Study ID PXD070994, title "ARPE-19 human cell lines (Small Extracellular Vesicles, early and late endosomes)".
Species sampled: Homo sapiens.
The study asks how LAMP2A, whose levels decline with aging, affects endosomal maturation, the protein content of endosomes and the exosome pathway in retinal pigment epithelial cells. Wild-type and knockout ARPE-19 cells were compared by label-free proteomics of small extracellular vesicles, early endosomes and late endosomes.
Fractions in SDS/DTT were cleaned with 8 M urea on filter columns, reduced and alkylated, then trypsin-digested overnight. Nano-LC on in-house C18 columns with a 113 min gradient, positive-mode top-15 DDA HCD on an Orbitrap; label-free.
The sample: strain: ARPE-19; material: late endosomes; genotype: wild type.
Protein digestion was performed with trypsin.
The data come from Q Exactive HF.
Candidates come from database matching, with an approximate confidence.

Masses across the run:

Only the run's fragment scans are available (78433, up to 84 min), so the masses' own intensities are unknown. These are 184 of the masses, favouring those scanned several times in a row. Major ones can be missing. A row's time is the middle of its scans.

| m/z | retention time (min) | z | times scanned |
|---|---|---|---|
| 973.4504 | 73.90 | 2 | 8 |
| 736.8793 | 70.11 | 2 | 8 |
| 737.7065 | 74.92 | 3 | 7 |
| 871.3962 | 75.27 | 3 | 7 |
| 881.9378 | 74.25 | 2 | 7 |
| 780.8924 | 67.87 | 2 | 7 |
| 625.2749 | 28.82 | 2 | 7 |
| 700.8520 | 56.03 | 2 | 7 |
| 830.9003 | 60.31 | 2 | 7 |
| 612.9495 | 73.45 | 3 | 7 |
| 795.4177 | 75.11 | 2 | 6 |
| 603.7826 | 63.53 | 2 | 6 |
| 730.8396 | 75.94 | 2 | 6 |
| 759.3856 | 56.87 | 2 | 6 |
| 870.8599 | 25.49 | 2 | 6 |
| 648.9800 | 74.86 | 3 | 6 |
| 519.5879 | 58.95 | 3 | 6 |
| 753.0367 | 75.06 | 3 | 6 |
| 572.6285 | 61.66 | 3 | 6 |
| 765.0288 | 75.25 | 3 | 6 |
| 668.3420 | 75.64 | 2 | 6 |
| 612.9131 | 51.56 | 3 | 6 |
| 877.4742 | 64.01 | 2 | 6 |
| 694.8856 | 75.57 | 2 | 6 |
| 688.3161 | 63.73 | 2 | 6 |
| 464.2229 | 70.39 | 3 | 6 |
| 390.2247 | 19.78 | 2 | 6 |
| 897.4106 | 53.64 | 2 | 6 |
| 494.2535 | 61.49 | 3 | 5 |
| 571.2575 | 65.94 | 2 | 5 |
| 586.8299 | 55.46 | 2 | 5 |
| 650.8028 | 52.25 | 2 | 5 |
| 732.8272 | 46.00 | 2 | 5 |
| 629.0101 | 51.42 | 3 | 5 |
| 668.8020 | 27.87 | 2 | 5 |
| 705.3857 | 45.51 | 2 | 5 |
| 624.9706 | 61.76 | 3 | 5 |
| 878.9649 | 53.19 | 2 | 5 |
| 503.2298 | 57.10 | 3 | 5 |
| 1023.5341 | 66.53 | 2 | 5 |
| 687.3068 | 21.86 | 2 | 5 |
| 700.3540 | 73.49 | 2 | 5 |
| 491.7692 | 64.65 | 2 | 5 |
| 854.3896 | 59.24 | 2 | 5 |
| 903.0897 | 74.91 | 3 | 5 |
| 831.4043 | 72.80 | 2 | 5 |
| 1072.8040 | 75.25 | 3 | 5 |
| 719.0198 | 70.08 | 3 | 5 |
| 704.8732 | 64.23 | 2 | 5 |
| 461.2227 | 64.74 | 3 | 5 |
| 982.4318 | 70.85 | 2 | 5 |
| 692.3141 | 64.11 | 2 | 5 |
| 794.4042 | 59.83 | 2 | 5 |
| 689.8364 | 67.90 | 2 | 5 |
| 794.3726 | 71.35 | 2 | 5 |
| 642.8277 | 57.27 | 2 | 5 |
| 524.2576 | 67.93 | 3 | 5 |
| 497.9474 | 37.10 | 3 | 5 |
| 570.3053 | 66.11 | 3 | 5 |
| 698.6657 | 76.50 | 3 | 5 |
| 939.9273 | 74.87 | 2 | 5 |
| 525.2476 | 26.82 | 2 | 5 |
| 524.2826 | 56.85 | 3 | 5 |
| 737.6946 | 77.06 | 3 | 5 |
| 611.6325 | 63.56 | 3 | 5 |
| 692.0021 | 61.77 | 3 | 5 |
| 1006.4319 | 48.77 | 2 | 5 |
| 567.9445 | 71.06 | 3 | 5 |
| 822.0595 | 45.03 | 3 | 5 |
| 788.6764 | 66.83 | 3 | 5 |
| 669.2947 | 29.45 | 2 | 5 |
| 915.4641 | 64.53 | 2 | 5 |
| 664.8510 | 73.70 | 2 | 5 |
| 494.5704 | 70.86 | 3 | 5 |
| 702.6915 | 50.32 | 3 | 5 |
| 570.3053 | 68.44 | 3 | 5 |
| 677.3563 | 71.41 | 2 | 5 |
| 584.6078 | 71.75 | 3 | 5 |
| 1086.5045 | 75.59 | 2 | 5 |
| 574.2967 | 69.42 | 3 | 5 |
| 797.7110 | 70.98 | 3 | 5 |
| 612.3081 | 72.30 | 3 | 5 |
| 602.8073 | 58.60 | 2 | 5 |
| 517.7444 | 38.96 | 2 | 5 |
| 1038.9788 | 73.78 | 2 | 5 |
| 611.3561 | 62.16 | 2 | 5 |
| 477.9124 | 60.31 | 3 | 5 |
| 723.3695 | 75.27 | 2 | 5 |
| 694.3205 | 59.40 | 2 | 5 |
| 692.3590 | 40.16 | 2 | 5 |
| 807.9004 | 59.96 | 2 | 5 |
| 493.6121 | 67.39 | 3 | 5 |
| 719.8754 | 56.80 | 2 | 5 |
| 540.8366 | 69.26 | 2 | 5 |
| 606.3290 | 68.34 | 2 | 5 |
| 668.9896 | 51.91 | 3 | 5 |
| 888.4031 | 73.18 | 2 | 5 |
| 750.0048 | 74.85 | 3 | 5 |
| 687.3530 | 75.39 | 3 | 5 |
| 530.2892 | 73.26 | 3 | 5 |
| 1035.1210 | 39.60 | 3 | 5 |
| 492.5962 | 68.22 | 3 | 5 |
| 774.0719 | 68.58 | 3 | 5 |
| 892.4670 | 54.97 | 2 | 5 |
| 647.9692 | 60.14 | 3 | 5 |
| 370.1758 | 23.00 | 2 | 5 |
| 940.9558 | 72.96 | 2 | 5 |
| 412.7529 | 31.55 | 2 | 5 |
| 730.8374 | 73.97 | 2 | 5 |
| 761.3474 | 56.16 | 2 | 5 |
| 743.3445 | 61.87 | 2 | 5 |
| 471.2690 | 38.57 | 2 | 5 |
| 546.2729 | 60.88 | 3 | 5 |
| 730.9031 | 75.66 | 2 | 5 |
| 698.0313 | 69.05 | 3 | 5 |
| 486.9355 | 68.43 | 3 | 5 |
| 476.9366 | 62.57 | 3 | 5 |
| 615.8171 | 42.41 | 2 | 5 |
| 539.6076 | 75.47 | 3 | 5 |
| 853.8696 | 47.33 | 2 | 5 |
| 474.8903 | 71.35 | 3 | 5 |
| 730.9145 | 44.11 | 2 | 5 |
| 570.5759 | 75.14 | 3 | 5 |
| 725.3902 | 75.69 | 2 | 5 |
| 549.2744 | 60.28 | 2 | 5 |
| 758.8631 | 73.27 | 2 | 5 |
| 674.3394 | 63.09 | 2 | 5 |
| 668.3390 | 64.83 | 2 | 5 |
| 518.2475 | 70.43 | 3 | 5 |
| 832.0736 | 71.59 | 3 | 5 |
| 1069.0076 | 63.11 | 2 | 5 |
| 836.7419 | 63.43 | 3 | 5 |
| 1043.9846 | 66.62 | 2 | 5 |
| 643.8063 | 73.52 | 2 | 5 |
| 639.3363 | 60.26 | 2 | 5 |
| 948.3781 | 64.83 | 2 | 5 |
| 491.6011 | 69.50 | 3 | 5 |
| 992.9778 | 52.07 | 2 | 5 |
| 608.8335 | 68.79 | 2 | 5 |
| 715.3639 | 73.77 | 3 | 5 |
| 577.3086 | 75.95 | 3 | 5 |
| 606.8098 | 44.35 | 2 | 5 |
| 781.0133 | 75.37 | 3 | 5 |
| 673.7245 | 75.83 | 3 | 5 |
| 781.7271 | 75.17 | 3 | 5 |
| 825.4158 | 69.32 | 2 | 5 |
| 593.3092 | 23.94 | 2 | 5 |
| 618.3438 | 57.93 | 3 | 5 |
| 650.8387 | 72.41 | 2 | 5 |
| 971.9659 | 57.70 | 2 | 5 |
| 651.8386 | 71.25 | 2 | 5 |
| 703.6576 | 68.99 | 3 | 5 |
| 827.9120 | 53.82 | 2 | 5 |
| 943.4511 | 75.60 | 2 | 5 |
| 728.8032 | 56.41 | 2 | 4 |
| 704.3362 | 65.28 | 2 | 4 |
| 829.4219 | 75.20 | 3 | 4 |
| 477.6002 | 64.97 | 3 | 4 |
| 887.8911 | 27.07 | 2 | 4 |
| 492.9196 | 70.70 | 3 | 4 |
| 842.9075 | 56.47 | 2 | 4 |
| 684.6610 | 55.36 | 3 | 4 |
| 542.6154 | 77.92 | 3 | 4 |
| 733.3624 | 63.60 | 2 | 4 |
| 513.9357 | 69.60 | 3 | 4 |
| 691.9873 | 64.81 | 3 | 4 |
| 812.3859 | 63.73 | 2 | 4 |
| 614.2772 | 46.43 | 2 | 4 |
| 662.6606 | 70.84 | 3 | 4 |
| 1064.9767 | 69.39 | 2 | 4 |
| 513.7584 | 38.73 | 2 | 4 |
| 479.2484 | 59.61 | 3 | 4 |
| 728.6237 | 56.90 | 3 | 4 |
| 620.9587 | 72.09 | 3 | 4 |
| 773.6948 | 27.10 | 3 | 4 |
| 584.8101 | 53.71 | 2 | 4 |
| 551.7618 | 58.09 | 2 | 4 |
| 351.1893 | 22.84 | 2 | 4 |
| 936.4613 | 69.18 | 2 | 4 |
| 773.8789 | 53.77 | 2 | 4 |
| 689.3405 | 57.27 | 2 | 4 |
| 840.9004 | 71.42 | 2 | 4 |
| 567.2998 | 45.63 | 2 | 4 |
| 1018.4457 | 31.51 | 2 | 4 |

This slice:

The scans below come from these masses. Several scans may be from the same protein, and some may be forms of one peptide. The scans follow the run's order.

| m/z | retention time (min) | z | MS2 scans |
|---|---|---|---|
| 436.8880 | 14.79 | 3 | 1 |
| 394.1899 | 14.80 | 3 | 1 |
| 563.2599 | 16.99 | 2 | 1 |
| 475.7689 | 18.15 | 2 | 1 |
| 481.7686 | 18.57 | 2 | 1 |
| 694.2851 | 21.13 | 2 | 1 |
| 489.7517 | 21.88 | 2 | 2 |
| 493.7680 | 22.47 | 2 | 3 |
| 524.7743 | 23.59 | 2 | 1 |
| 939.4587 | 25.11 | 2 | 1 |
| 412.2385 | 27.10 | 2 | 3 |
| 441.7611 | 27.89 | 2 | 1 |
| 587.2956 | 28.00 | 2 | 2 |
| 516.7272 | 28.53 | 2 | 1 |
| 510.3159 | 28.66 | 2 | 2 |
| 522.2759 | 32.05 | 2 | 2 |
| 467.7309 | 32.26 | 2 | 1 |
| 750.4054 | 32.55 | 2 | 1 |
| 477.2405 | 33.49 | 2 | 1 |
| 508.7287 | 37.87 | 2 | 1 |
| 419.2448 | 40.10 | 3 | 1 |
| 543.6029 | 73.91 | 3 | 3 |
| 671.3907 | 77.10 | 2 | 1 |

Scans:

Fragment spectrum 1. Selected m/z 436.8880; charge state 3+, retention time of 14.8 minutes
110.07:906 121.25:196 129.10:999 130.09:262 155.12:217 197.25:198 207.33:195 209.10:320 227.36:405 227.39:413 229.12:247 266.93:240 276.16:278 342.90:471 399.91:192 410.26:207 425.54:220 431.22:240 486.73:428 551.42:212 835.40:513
Labelled peaks:
110.07 imm. H
129.10 y1-H2O
130.09 y1-NH3
229.12 b4-NH3 2+
276.16 y2
431.22 prec-NH3 3+
486.73 y8 2+
835.40 y7
Likeliest peptide: KAHHAAC(+57.02)KEEK [probable]
From: Protein kinase C and casein kinase substrate in neurons protein 2 (PACSIN2, Q9UNF0)

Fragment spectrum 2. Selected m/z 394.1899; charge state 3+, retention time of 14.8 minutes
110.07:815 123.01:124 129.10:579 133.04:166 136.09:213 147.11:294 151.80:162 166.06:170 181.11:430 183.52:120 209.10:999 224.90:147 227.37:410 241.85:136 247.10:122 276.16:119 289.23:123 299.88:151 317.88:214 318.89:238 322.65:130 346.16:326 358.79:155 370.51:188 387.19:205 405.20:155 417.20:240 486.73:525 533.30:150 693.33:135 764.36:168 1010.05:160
Labelled peaks:
110.07 imm. H
129.10 y1-H2O
133.04 imm. C(cam)
147.11 y1
181.11 a2
209.10 b2
276.16 y2
346.16 b3
370.51 y9 3+
387.19 y3-H2O
405.20 y3
417.20 b4
486.73 y8 2+
533.30 y4
693.33 y5
764.36 y6
Likeliest peptide: AHHAAC(+57.02)KEEK [confident]
From: Protein kinase C and casein kinase substrate in neurons protein 2 (PACSIN2, Q9UNF0)

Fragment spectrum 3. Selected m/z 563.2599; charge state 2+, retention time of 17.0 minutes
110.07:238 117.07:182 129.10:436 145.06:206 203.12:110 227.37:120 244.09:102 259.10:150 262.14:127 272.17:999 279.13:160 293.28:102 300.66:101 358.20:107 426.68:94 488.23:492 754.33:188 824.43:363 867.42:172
Labelled peaks:
110.07 imm. H
117.07 a2
129.10 y1-H2O
145.06 b2
259.10 b3
262.14 y2
488.23 y4
754.33 y6
867.42 y7
Likeliest peptide: SGNIEHPEDK [confident]
From: Alpha-1,3-mannosyl-glycoprotein 4-beta-N-acetylglucosaminyltransferase B (MGAT4B, Q9UQ53)

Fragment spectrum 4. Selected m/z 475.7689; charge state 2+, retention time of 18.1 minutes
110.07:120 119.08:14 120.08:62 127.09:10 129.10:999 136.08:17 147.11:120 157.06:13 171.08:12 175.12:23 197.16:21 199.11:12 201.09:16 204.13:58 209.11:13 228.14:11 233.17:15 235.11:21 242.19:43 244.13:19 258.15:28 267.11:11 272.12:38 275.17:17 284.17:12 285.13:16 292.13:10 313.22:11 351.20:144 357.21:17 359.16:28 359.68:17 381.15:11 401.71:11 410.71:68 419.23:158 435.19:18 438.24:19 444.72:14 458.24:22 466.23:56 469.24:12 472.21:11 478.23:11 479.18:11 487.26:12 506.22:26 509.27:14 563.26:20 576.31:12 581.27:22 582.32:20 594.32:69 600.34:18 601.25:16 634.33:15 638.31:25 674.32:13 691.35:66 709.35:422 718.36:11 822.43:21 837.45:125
Labelled peaks:
120.08 imm. F
129.10 y1-H2O
147.11 y1
204.13 y2
242.19 b2
244.13 int. KD
351.20 y3
357.21 b3
359.16 int. DKD
410.71 y7-NH3 2+
419.23 y7 2+
466.23 y4
506.22 int. DKDF
582.32 b5-H2O
594.32 y5
600.34 b5
709.35 y6
837.45 y7
Likeliest peptide: LKDKDFGK [confident]
From: Alpha-1,3-mannosyl-glycoprotein 4-beta-N-acetylglucosaminyltransferase B (MGAT4B, Q9UQ53)

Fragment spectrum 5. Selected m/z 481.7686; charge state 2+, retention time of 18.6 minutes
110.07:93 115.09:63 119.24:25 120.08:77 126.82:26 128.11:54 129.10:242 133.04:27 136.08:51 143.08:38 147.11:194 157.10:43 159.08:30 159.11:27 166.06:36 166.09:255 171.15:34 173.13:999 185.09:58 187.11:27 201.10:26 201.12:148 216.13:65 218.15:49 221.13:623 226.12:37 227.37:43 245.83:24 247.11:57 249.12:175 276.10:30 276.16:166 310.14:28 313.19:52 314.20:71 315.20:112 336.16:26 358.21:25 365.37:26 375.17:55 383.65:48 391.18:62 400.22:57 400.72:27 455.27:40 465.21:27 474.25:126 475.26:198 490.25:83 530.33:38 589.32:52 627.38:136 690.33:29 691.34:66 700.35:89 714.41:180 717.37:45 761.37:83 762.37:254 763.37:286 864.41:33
Labelled peaks:
120.08 imm. F
129.10 y1-H2O
147.11 y1
201.12 y2-NH3
218.15 y2
221.13 a2
249.12 b2
313.19 int. PSK
314.20 y6 2+
315.20 y3
336.16 b3
400.22 int. SPSK
530.33 y5
627.38 y6
714.41 y7
Likeliest peptide: TFSPSKPAK [confident]
From: Vacuolar fusion protein CCZ1 homolog (CCZ1, P86791)

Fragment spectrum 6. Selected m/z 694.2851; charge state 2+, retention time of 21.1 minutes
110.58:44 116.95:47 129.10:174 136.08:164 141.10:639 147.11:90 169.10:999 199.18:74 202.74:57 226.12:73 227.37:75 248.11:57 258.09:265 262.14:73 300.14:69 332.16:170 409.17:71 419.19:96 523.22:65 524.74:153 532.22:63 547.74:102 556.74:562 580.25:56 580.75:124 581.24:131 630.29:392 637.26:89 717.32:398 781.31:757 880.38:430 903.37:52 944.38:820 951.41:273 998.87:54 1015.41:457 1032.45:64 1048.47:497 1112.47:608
Labelled peaks:
129.10 y1-H2O
136.08 imm. Y
141.10 int. PA-CO
147.11 y1
169.10 int. PA
248.11 a3
258.09 b3-H2O
262.14 y2
300.14 int. MPA
332.16 int. PAY
409.17 y3
419.19 int. PAYS
523.22 y4
524.74 y10-CH4SO 2+
547.74 y10-H2O 2+
556.74 y10 2+
637.26 y5
717.32 y7-CH4SO
781.31 y7
880.38 y8-CH4SO
944.38 y8
951.41 y9-CH4SO
1015.41 y9
1048.47 y10-CH4SO
1112.47 y10
Likeliest peptide: GSMPAYSGNNM(+15.99)DK [confident]
From: Plasma membrane ascorbate-dependent reductase CYBRD1 (CYBRD1, Q53TN4)

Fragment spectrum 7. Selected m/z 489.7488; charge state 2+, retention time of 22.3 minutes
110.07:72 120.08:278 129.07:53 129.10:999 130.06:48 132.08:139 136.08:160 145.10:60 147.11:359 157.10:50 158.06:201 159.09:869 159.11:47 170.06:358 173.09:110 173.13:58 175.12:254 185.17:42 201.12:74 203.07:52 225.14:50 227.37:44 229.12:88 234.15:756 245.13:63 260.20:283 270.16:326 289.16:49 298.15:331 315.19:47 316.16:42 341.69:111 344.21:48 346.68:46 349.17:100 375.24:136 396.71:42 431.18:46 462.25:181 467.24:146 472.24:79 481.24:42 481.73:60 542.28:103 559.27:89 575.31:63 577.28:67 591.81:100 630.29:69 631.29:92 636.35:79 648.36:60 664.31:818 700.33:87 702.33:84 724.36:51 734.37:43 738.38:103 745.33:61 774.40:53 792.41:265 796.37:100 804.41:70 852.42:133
Labelled peaks:
129.10 y1-H2O
147.11 y1
159.09 imm. W
201.12 int. DL-CO
203.07 int. SD
229.12 int. DL
234.15 y2
298.15 b2-NH3
315.19 b2
349.17 y3
396.71 y7 2+
431.18 int. SDLD
462.25 y4
481.24 prec-NH3 2+
559.27 y5-H2O
577.28 y5
664.31 y6
774.40 y7-H2O
792.41 y7
Likeliest peptide: WKSDLDSK [confident]
From: Ras-related protein Rab-32 (RAB32, Q13637)

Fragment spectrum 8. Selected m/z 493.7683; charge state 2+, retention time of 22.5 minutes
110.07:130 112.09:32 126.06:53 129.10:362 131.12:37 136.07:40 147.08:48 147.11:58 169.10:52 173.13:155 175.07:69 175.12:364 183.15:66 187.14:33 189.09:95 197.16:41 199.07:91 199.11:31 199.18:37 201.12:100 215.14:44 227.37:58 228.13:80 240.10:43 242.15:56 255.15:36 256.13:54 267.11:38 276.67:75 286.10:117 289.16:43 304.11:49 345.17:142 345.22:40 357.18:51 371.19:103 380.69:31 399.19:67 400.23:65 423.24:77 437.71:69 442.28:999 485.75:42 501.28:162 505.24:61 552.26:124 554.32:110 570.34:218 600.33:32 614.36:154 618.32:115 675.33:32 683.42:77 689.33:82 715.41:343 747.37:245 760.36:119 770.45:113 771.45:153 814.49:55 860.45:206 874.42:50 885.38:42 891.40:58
Labelled peaks:
112.09 imm. R-NH3
175.12 y1
189.09 a2
199.07 b2-H2O
286.10 b3-H2O
304.11 b3
345.22 y3
399.19 b4-H2O
442.28 y4
570.34 y5
683.42 y6
770.45 y7
Likeliest peptide: ESSLQPAVR [confident]
From: Alpha-1,3-mannosyl-glycoprotein 4-beta-N-acetylglucosaminyltransferase B (MGAT4B, Q9UQ53)

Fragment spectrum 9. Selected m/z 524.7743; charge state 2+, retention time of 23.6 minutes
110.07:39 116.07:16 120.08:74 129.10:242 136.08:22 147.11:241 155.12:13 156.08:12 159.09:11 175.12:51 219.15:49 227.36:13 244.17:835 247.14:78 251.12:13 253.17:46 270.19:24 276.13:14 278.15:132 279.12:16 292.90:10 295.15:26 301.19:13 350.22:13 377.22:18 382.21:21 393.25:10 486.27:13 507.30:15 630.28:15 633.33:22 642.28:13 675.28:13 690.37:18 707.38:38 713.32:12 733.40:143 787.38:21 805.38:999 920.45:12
Labelled peaks:
120.08 imm. F
129.10 y1-H2O
147.11 y1
244.17 y2
253.17 b2-NH3
270.19 b2
382.21 b3-NH3
486.27 b4
633.33 b5
787.38 b7-H2O
805.38 b7
Likeliest peptide: LRESFGDPK [confident]
From: Alpha-1,3-mannosyl-glycoprotein 4-beta-N-acetylglucosaminyltransferase B (MGAT4B, Q9UQ53)

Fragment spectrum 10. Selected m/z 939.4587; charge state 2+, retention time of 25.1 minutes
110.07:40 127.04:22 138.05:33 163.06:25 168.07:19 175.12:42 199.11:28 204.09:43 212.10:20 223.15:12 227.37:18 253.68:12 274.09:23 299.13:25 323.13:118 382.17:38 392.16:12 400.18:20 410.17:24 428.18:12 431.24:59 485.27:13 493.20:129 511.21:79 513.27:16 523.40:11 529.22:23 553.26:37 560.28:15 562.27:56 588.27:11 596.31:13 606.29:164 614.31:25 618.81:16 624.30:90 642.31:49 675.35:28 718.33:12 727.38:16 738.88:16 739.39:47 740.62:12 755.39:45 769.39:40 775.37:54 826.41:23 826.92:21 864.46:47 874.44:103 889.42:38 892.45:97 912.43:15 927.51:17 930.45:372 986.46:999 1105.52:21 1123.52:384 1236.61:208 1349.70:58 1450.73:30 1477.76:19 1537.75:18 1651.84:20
Labelled peaks:
110.07 imm. H
175.12 y1
199.11 a2
212.10 int. PN
299.13 int. PNS
323.13 b3-H2O
400.18 a4
410.17 b4-H2O
428.18 b4
431.24 y4
511.21 b5-H2O
513.27 int. PNSTI
529.22 b5
553.26 y11-H2O 2+
560.28 y5
562.27 y11 2+
614.31 a6
618.81 y12 2+
624.30 b6-H2O
642.31 b6
675.35 y13 2+
755.39 b7
769.39 y15 2+
775.37 y8
826.41 y16 2+
864.46 a8
874.44 b8-H2O
889.42 y9
892.45 b8
930.45 prec-H2O 2+
986.46 y10
1105.52 y11-H2O
1123.52 y11
1236.61 y12
1349.70 y13
1450.73 y14
1537.75 y15
1651.84 y16
Likeliest peptide: EPNSTILHPNGGTEQGAR [confident]
From: Plasma membrane ascorbate-dependent reductase CYBRD1 (CYBRD1, Q53TN4)

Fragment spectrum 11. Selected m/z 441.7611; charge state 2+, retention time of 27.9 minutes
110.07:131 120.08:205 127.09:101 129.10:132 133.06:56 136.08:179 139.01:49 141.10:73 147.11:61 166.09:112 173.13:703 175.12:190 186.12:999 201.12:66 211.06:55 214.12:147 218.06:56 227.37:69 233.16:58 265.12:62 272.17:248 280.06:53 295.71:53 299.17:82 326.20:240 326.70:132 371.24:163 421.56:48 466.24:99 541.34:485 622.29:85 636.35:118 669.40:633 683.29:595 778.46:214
Labelled peaks:
175.12 y1
186.12 a2
214.12 b2
272.17 y2
299.17 int. QGI
371.24 y3
541.34 y5
669.40 y6
Likeliest peptide: NVQGIVPR [confident]
From: Phosphatidylcholine:ceramide cholinephosphotransferase 1 (SGMS1, Q86VZ5)

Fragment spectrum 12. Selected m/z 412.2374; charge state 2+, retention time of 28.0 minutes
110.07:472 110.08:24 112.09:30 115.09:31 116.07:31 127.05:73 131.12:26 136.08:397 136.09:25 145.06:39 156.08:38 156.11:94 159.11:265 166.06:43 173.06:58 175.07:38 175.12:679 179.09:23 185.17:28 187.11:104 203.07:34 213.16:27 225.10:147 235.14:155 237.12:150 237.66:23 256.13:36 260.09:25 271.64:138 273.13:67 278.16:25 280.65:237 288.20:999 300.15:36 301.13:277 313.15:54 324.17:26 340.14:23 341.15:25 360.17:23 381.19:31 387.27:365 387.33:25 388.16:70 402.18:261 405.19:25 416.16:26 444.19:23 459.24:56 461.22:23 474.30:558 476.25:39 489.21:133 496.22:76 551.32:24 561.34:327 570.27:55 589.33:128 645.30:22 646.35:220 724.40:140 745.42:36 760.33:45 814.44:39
Labelled peaks:
112.09 imm. R-NH3
136.08 imm. Y
159.11 int. SV-CO
175.07 int. SS
175.12 y1
185.17 int. VL-CO
187.11 int. SV
213.16 int. VL
235.14 a2
237.66 y4 2+
288.20 y2
387.27 y3
474.30 y4
561.34 y5
724.40 y6
Likeliest peptide: VYSSVLR [confident]
From: Vacuolar fusion protein CCZ1 homolog (CCZ1, P86791)

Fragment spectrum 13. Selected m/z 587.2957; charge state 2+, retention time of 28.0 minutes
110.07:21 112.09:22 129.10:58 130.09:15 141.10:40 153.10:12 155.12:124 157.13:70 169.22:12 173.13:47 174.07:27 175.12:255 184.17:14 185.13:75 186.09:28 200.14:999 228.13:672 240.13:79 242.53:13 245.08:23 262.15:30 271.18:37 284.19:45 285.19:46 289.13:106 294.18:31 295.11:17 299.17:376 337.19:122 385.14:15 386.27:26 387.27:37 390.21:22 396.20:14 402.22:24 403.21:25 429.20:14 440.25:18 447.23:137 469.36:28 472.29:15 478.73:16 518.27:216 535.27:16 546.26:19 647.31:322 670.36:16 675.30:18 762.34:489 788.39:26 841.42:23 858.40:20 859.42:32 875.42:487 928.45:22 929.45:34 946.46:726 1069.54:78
Labelled peaks:
112.09 imm. R-NH3
157.13 int. LA-CO
185.13 int. LA
186.09 int. GQ
200.14 a2
228.13 b2
245.08 int. DE
262.15 y2
271.18 a3
299.17 b3
390.21 y3
429.20 int. ALDE
447.23 y4
518.27 y5
647.31 y6
762.34 y7
858.40 y8-NH3
875.42 y8
928.45 y9-H2O
946.46 y9
Likeliest peptide: NLALDEAGQRS [confident]
From: Plasma membrane ascorbate-dependent reductase CYBRD1 (CYBRD1, Q53TN4)

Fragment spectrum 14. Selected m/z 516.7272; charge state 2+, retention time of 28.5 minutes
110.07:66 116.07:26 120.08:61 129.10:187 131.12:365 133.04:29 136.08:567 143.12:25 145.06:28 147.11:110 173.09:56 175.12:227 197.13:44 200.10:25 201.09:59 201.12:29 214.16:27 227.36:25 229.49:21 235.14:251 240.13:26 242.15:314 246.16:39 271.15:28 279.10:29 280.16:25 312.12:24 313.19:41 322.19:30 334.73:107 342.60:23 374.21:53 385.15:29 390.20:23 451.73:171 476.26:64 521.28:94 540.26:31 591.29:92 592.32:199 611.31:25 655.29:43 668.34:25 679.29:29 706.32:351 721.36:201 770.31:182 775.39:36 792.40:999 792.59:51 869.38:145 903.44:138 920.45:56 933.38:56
Labelled peaks:
120.08 imm. F
136.08 imm. Y
175.12 y1
235.14 a2
322.19 y2
476.26 y4-CH4SO
540.26 y4
591.29 y5-CH4SO
655.29 y5
706.32 y6-CH4SO
770.31 y6
869.38 y7-CH4SO
933.38 y7
Likeliest peptide: VYDDM(+15.99)AFR [confident]
From: Putative lipid scramblase CLPTM1 (CLPTM1, O96005)

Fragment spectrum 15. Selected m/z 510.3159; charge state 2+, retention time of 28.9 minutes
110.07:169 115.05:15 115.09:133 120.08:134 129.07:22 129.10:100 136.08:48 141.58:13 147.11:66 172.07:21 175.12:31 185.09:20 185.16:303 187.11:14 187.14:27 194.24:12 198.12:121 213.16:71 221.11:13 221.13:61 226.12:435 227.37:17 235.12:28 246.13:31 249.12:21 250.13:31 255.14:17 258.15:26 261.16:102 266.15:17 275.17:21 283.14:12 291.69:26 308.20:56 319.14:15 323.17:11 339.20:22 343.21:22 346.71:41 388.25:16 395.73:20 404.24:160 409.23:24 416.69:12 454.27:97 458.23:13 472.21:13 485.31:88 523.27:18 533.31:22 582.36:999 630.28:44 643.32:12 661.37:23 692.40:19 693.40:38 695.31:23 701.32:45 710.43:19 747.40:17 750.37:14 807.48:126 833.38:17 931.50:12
Labelled peaks:
129.10 y1-H2O
147.11 y1
185.16 a2
198.12 int. PQ-CO
213.16 b2
226.12 int. PQ
258.15 y2-NH3
275.17 y2
291.69 y5 2+
308.20 int. PPL
323.17 int. PQP
339.20 int. PLQ
388.25 y3
395.73 y7-NH3 2+
404.24 y7 2+
485.31 y4
533.31 int. PQPPL
582.36 y5
661.37 int. PQPPLQ
693.40 y6-NH3
710.43 y6
807.48 y7
Likeliest peptide: IVPQPPLQK [confident]
From: Protein transport protein Sec24B (SEC24B, O95487)

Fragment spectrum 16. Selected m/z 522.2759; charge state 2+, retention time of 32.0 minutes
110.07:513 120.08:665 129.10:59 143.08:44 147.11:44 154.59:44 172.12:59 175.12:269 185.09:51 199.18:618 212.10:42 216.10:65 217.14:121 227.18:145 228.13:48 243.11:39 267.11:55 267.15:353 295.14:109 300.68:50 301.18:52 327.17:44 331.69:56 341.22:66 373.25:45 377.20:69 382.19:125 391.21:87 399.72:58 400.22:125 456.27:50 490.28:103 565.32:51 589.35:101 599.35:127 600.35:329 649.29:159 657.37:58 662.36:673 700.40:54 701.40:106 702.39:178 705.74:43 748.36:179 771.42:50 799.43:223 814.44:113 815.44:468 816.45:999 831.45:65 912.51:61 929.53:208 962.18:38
Labelled peaks:
110.07 imm. H
175.12 y1
217.14 a2
331.69 y5 2+
382.19 b3
400.22 y6 2+
565.32 y4
662.36 y5
799.43 y6
912.51 y7
Likeliest peptide: MIHPNLYR [confident]
From: Protein transport protein Sec24B (SEC24B, O95487)

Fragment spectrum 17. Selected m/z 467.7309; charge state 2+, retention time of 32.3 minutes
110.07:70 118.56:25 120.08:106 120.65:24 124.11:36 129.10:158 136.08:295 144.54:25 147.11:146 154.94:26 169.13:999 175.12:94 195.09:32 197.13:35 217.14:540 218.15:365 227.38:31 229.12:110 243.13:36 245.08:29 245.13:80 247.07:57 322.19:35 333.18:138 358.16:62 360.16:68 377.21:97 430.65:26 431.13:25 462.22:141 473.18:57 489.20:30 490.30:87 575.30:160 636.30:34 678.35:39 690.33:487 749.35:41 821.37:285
Labelled peaks:
129.10 y1-H2O
147.11 y1
217.14 a2
218.15 y2
229.12 int. DI
243.13 int. IE
245.08 int. ED
245.13 b2
247.07 int. MD
333.18 y3
358.16 int. DIE
360.16 b3
462.22 y4
489.20 int. MDIE
575.30 y5
690.33 y6
821.37 y7
Likeliest peptide: LMDIEDAK [confident]
From: Sodium/hydrogen exchanger 8 (SLC9A8, Q9Y2E8)

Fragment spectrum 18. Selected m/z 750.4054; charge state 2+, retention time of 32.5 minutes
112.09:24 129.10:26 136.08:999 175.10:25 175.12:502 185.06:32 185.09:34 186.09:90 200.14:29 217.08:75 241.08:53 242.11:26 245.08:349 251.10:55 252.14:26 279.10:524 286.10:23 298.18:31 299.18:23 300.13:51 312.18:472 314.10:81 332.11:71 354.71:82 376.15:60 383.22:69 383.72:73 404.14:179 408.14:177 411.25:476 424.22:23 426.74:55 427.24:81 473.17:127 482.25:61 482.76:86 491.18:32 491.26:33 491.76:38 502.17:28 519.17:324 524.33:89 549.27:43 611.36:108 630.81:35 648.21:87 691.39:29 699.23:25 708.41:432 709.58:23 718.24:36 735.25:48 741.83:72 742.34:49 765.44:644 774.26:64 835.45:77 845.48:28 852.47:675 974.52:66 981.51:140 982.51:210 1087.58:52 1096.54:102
Labelled peaks:
129.10 y1-H2O
186.09 b2
300.13 b3
845.48 y7
974.52 y8
1087.58 y9
Likeliest peptide: NANLIEVNEEVKK [probable]
From: Vacuolar fusion protein CCZ1 homolog (CCZ1, P86791)

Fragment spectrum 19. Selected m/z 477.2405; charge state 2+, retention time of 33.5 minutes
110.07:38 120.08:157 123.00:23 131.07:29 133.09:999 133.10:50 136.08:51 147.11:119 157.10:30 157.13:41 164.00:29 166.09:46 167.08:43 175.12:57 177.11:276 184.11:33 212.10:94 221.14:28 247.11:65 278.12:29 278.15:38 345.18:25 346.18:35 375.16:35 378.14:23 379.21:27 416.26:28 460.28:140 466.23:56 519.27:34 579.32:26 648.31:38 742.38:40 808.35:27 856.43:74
Labelled peaks:
136.08 imm. Y
147.11 y1
184.11 a2
212.10 b2
278.15 y2
375.16 b3
466.23 y4
579.32 y5
742.38 y6
856.43 y7
Likeliest peptide: PNYLSTMK [confident]
From: Alpha-1,3-mannosyl-glycoprotein 4-beta-N-acetylglucosaminyltransferase B (MGAT4B, Q9UQ53)

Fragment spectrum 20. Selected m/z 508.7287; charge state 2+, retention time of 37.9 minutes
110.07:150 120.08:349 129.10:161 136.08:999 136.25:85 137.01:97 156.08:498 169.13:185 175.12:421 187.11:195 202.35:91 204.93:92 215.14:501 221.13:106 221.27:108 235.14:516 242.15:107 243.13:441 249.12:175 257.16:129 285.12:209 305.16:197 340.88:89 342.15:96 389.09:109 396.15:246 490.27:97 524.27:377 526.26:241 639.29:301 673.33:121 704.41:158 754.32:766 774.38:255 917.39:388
Against scan 14, the neutral mass is about 16.00 Da lighter. The peaks in common include that scan's y1. Moved by the same mass: scan 14's y4 to 524.27, y5 to 639.29, y6 to 754.32, y7 to 917.39.
Labelled peaks:
120.08 imm. F
136.08 imm. Y
175.12 y1
235.14 a2
305.16 y2-NH3
524.27 y4
639.29 y5
754.32 y6
917.39 y7
Likeliest peptide: VYDDMAFR [confident]
From: Putative lipid scramblase CLPTM1 (CLPTM1, O96005)

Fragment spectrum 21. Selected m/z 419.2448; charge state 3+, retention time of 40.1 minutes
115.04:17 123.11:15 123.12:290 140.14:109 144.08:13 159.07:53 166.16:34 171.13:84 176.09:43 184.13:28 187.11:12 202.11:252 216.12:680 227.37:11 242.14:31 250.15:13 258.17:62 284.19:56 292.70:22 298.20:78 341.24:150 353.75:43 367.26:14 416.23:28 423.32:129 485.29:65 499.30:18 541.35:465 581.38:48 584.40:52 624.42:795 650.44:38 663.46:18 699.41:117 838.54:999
Labelled peaks:
187.11 a2
250.15 b4 2+
499.30 b4
699.41 y6
Likeliest peptide: VDRKGPQIDVK picked at isotope +1 [unlikely]
From: Protein AHNAK2 (AHNAK2, Q8IVF2), if the peptide is right

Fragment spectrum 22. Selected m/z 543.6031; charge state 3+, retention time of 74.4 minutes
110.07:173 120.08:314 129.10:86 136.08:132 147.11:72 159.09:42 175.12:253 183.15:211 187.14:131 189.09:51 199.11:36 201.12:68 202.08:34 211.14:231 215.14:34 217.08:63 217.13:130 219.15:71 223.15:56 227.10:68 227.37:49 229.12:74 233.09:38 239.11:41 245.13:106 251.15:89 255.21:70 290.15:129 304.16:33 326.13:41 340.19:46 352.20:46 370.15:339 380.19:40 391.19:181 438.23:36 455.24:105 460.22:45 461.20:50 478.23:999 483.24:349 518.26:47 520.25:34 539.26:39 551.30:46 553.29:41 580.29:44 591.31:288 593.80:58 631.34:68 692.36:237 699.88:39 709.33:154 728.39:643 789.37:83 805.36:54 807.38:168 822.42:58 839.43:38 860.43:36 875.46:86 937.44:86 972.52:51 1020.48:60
Labelled peaks:
110.07 imm. H
175.12 y1
187.14 int. TL-CO
189.09 int. DT-CO
199.11 int. PE-CO
201.12 int. LS
215.14 int. TL
217.08 int. DT
223.15 int. HL-CO
227.10 int. PE
229.12 int. LD
233.09 b2
239.11 int. TH
251.15 int. HL
304.16 y2
352.20 int. THL
370.15 b3
391.19 y3
455.24 a4
461.20 y4-NH3
478.23 y4
483.24 b4
580.29 b5
591.31 y5
692.36 y6
709.33 b6
789.37 y7-H2O
807.38 y7
822.42 b7
937.44 b8
1020.48 b9-H2O
Likeliest peptide: MTHLPELDTLSSER [confident]
From: Protein transport protein Sec24B (SEC24B, O95487)
Probable second peptide in the scan: LPFPIIDDR (2+, m/z 543.30): b2 211.14, y2 290.15, y4 518.26, y5 631.34, y6 728.39, y7 875.46, y8 972.52

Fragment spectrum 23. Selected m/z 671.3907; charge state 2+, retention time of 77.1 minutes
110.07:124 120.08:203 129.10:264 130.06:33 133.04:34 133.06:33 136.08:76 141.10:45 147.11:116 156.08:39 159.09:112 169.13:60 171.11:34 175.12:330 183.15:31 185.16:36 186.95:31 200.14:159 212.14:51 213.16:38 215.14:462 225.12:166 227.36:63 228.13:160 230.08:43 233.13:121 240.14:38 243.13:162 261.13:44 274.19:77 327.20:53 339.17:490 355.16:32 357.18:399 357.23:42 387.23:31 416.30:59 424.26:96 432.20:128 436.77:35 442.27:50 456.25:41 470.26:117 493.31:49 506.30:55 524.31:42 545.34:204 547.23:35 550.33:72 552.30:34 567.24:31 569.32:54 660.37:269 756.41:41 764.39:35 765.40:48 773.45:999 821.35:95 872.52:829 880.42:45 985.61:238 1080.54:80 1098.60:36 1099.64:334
Labelled peaks:
175.12 y1
185.16 int. LV-CO
200.14 int. LN-CO
213.16 int. LV
215.14 a2
225.12 b2-H2O
228.13 int. LN
243.13 b2
327.20 int. NLV
339.17 b3-H2O
357.18 b3
387.23 y6 2+
416.30 y3
436.77 y7 2+
442.27 a4
470.26 b4
493.31 y8 2+
545.34 y4
550.33 y9 2+
552.30 b5-NH3
569.32 b5
660.37 y5
773.45 y6
872.52 y7
985.61 y8
1099.64 y9
Likeliest peptide: ELNLVLDEIKR [confident]
From: Alpha-1,3-mannosyl-glycoprotein 4-beta-N-acetylglucosaminyltransferase B (MGAT4B, Q9UQ53)

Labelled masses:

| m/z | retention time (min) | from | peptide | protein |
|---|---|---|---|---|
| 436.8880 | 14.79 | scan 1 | KAHHAAC(+57.02)KEEK | PACSIN2 |
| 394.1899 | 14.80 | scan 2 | AHHAAC(+57.02)KEEK | PACSIN2 |
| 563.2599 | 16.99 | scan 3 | SGNIEHPEDK | MGAT4B |
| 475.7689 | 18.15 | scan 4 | LKDKDFGK | MGAT4B |
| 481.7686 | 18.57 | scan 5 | TFSPSKPAK | CCZ1 |
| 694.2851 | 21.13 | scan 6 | GSMPAYSGNNM(+15.99)DK | CYBRD1 |
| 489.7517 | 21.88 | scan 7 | WKSDLDSK | RAB32 |
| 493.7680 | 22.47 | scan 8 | ESSLQPAVR | MGAT4B |
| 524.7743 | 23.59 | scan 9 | LRESFGDPK | MGAT4B |
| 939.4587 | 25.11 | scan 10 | EPNSTILHPNGGTEQGAR | CYBRD1 |
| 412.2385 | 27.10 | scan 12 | VYSSVLR | CCZ1 |
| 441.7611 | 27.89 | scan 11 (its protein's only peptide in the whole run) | NVQGIVPR | SGMS1 (rests on one peptide) |
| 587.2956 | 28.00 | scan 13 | NLALDEAGQRS | CYBRD1 |
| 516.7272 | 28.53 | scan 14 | VYDDM(+15.99)AFR | CLPTM1 |
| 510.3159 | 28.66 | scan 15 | IVPQPPLQK | SEC24B |
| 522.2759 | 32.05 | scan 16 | MIHPNLYR | SEC24B |
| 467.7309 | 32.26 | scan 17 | LMDIEDAK | SLC9A8 |
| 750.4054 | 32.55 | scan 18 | NANLIEVNEEVKK | CCZ1 |
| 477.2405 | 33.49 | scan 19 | PNYLSTMK | MGAT4B |
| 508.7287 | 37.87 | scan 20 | VYDDMAFR | CLPTM1 |
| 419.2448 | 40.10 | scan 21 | VDRKGPQIDVK picked at isotope +1 (only a guess) | AHNAK2, if the peptide is right |
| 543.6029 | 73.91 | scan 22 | MTHLPELDTLSSER | SEC24B |
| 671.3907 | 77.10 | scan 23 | ELNLVLDEIKR | MGAT4B |

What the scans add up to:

- Scans 1 and 2: 2 peptides of Protein kinase C and casein kinase substrate in neurons protein 2 (PACSIN2, Q9UNF0). These scans cover residues 157-167 of its 486 residues.
- Scans 3, 4, 8, 9, 19 and 23: 6 peptides of Alpha-1,3-mannosyl-glycoprotein 4-beta-N-acetylglucosaminyltransferase B (MGAT4B, Q9UQ53). These scans cover residues 63-73, 126-134, 228-236, 274-281, 382-389 and 453-462 of its 548 residues.
- Scans 5, 12 and 18: 3 peptides of Vacuolar fusion protein CCZ1 homolog (CCZ1, P86791). These scans cover residues 74-82, 133-139 and 457-469 of its 482 residues.
- Scans 6, 10 and 13: 3 peptides of Plasma membrane ascorbate-dependent reductase CYBRD1 (CYBRD1, Q53TN4). These scans cover residues 229-259 and 274-284 of its 286 residues.
- Scans 15, 16 and 22: 3 peptides of Protein transport protein Sec24B (SEC24B, O95487). These scans cover residues 1116-1123, 1139-1147 and 1196-1209 of its 1268 residues.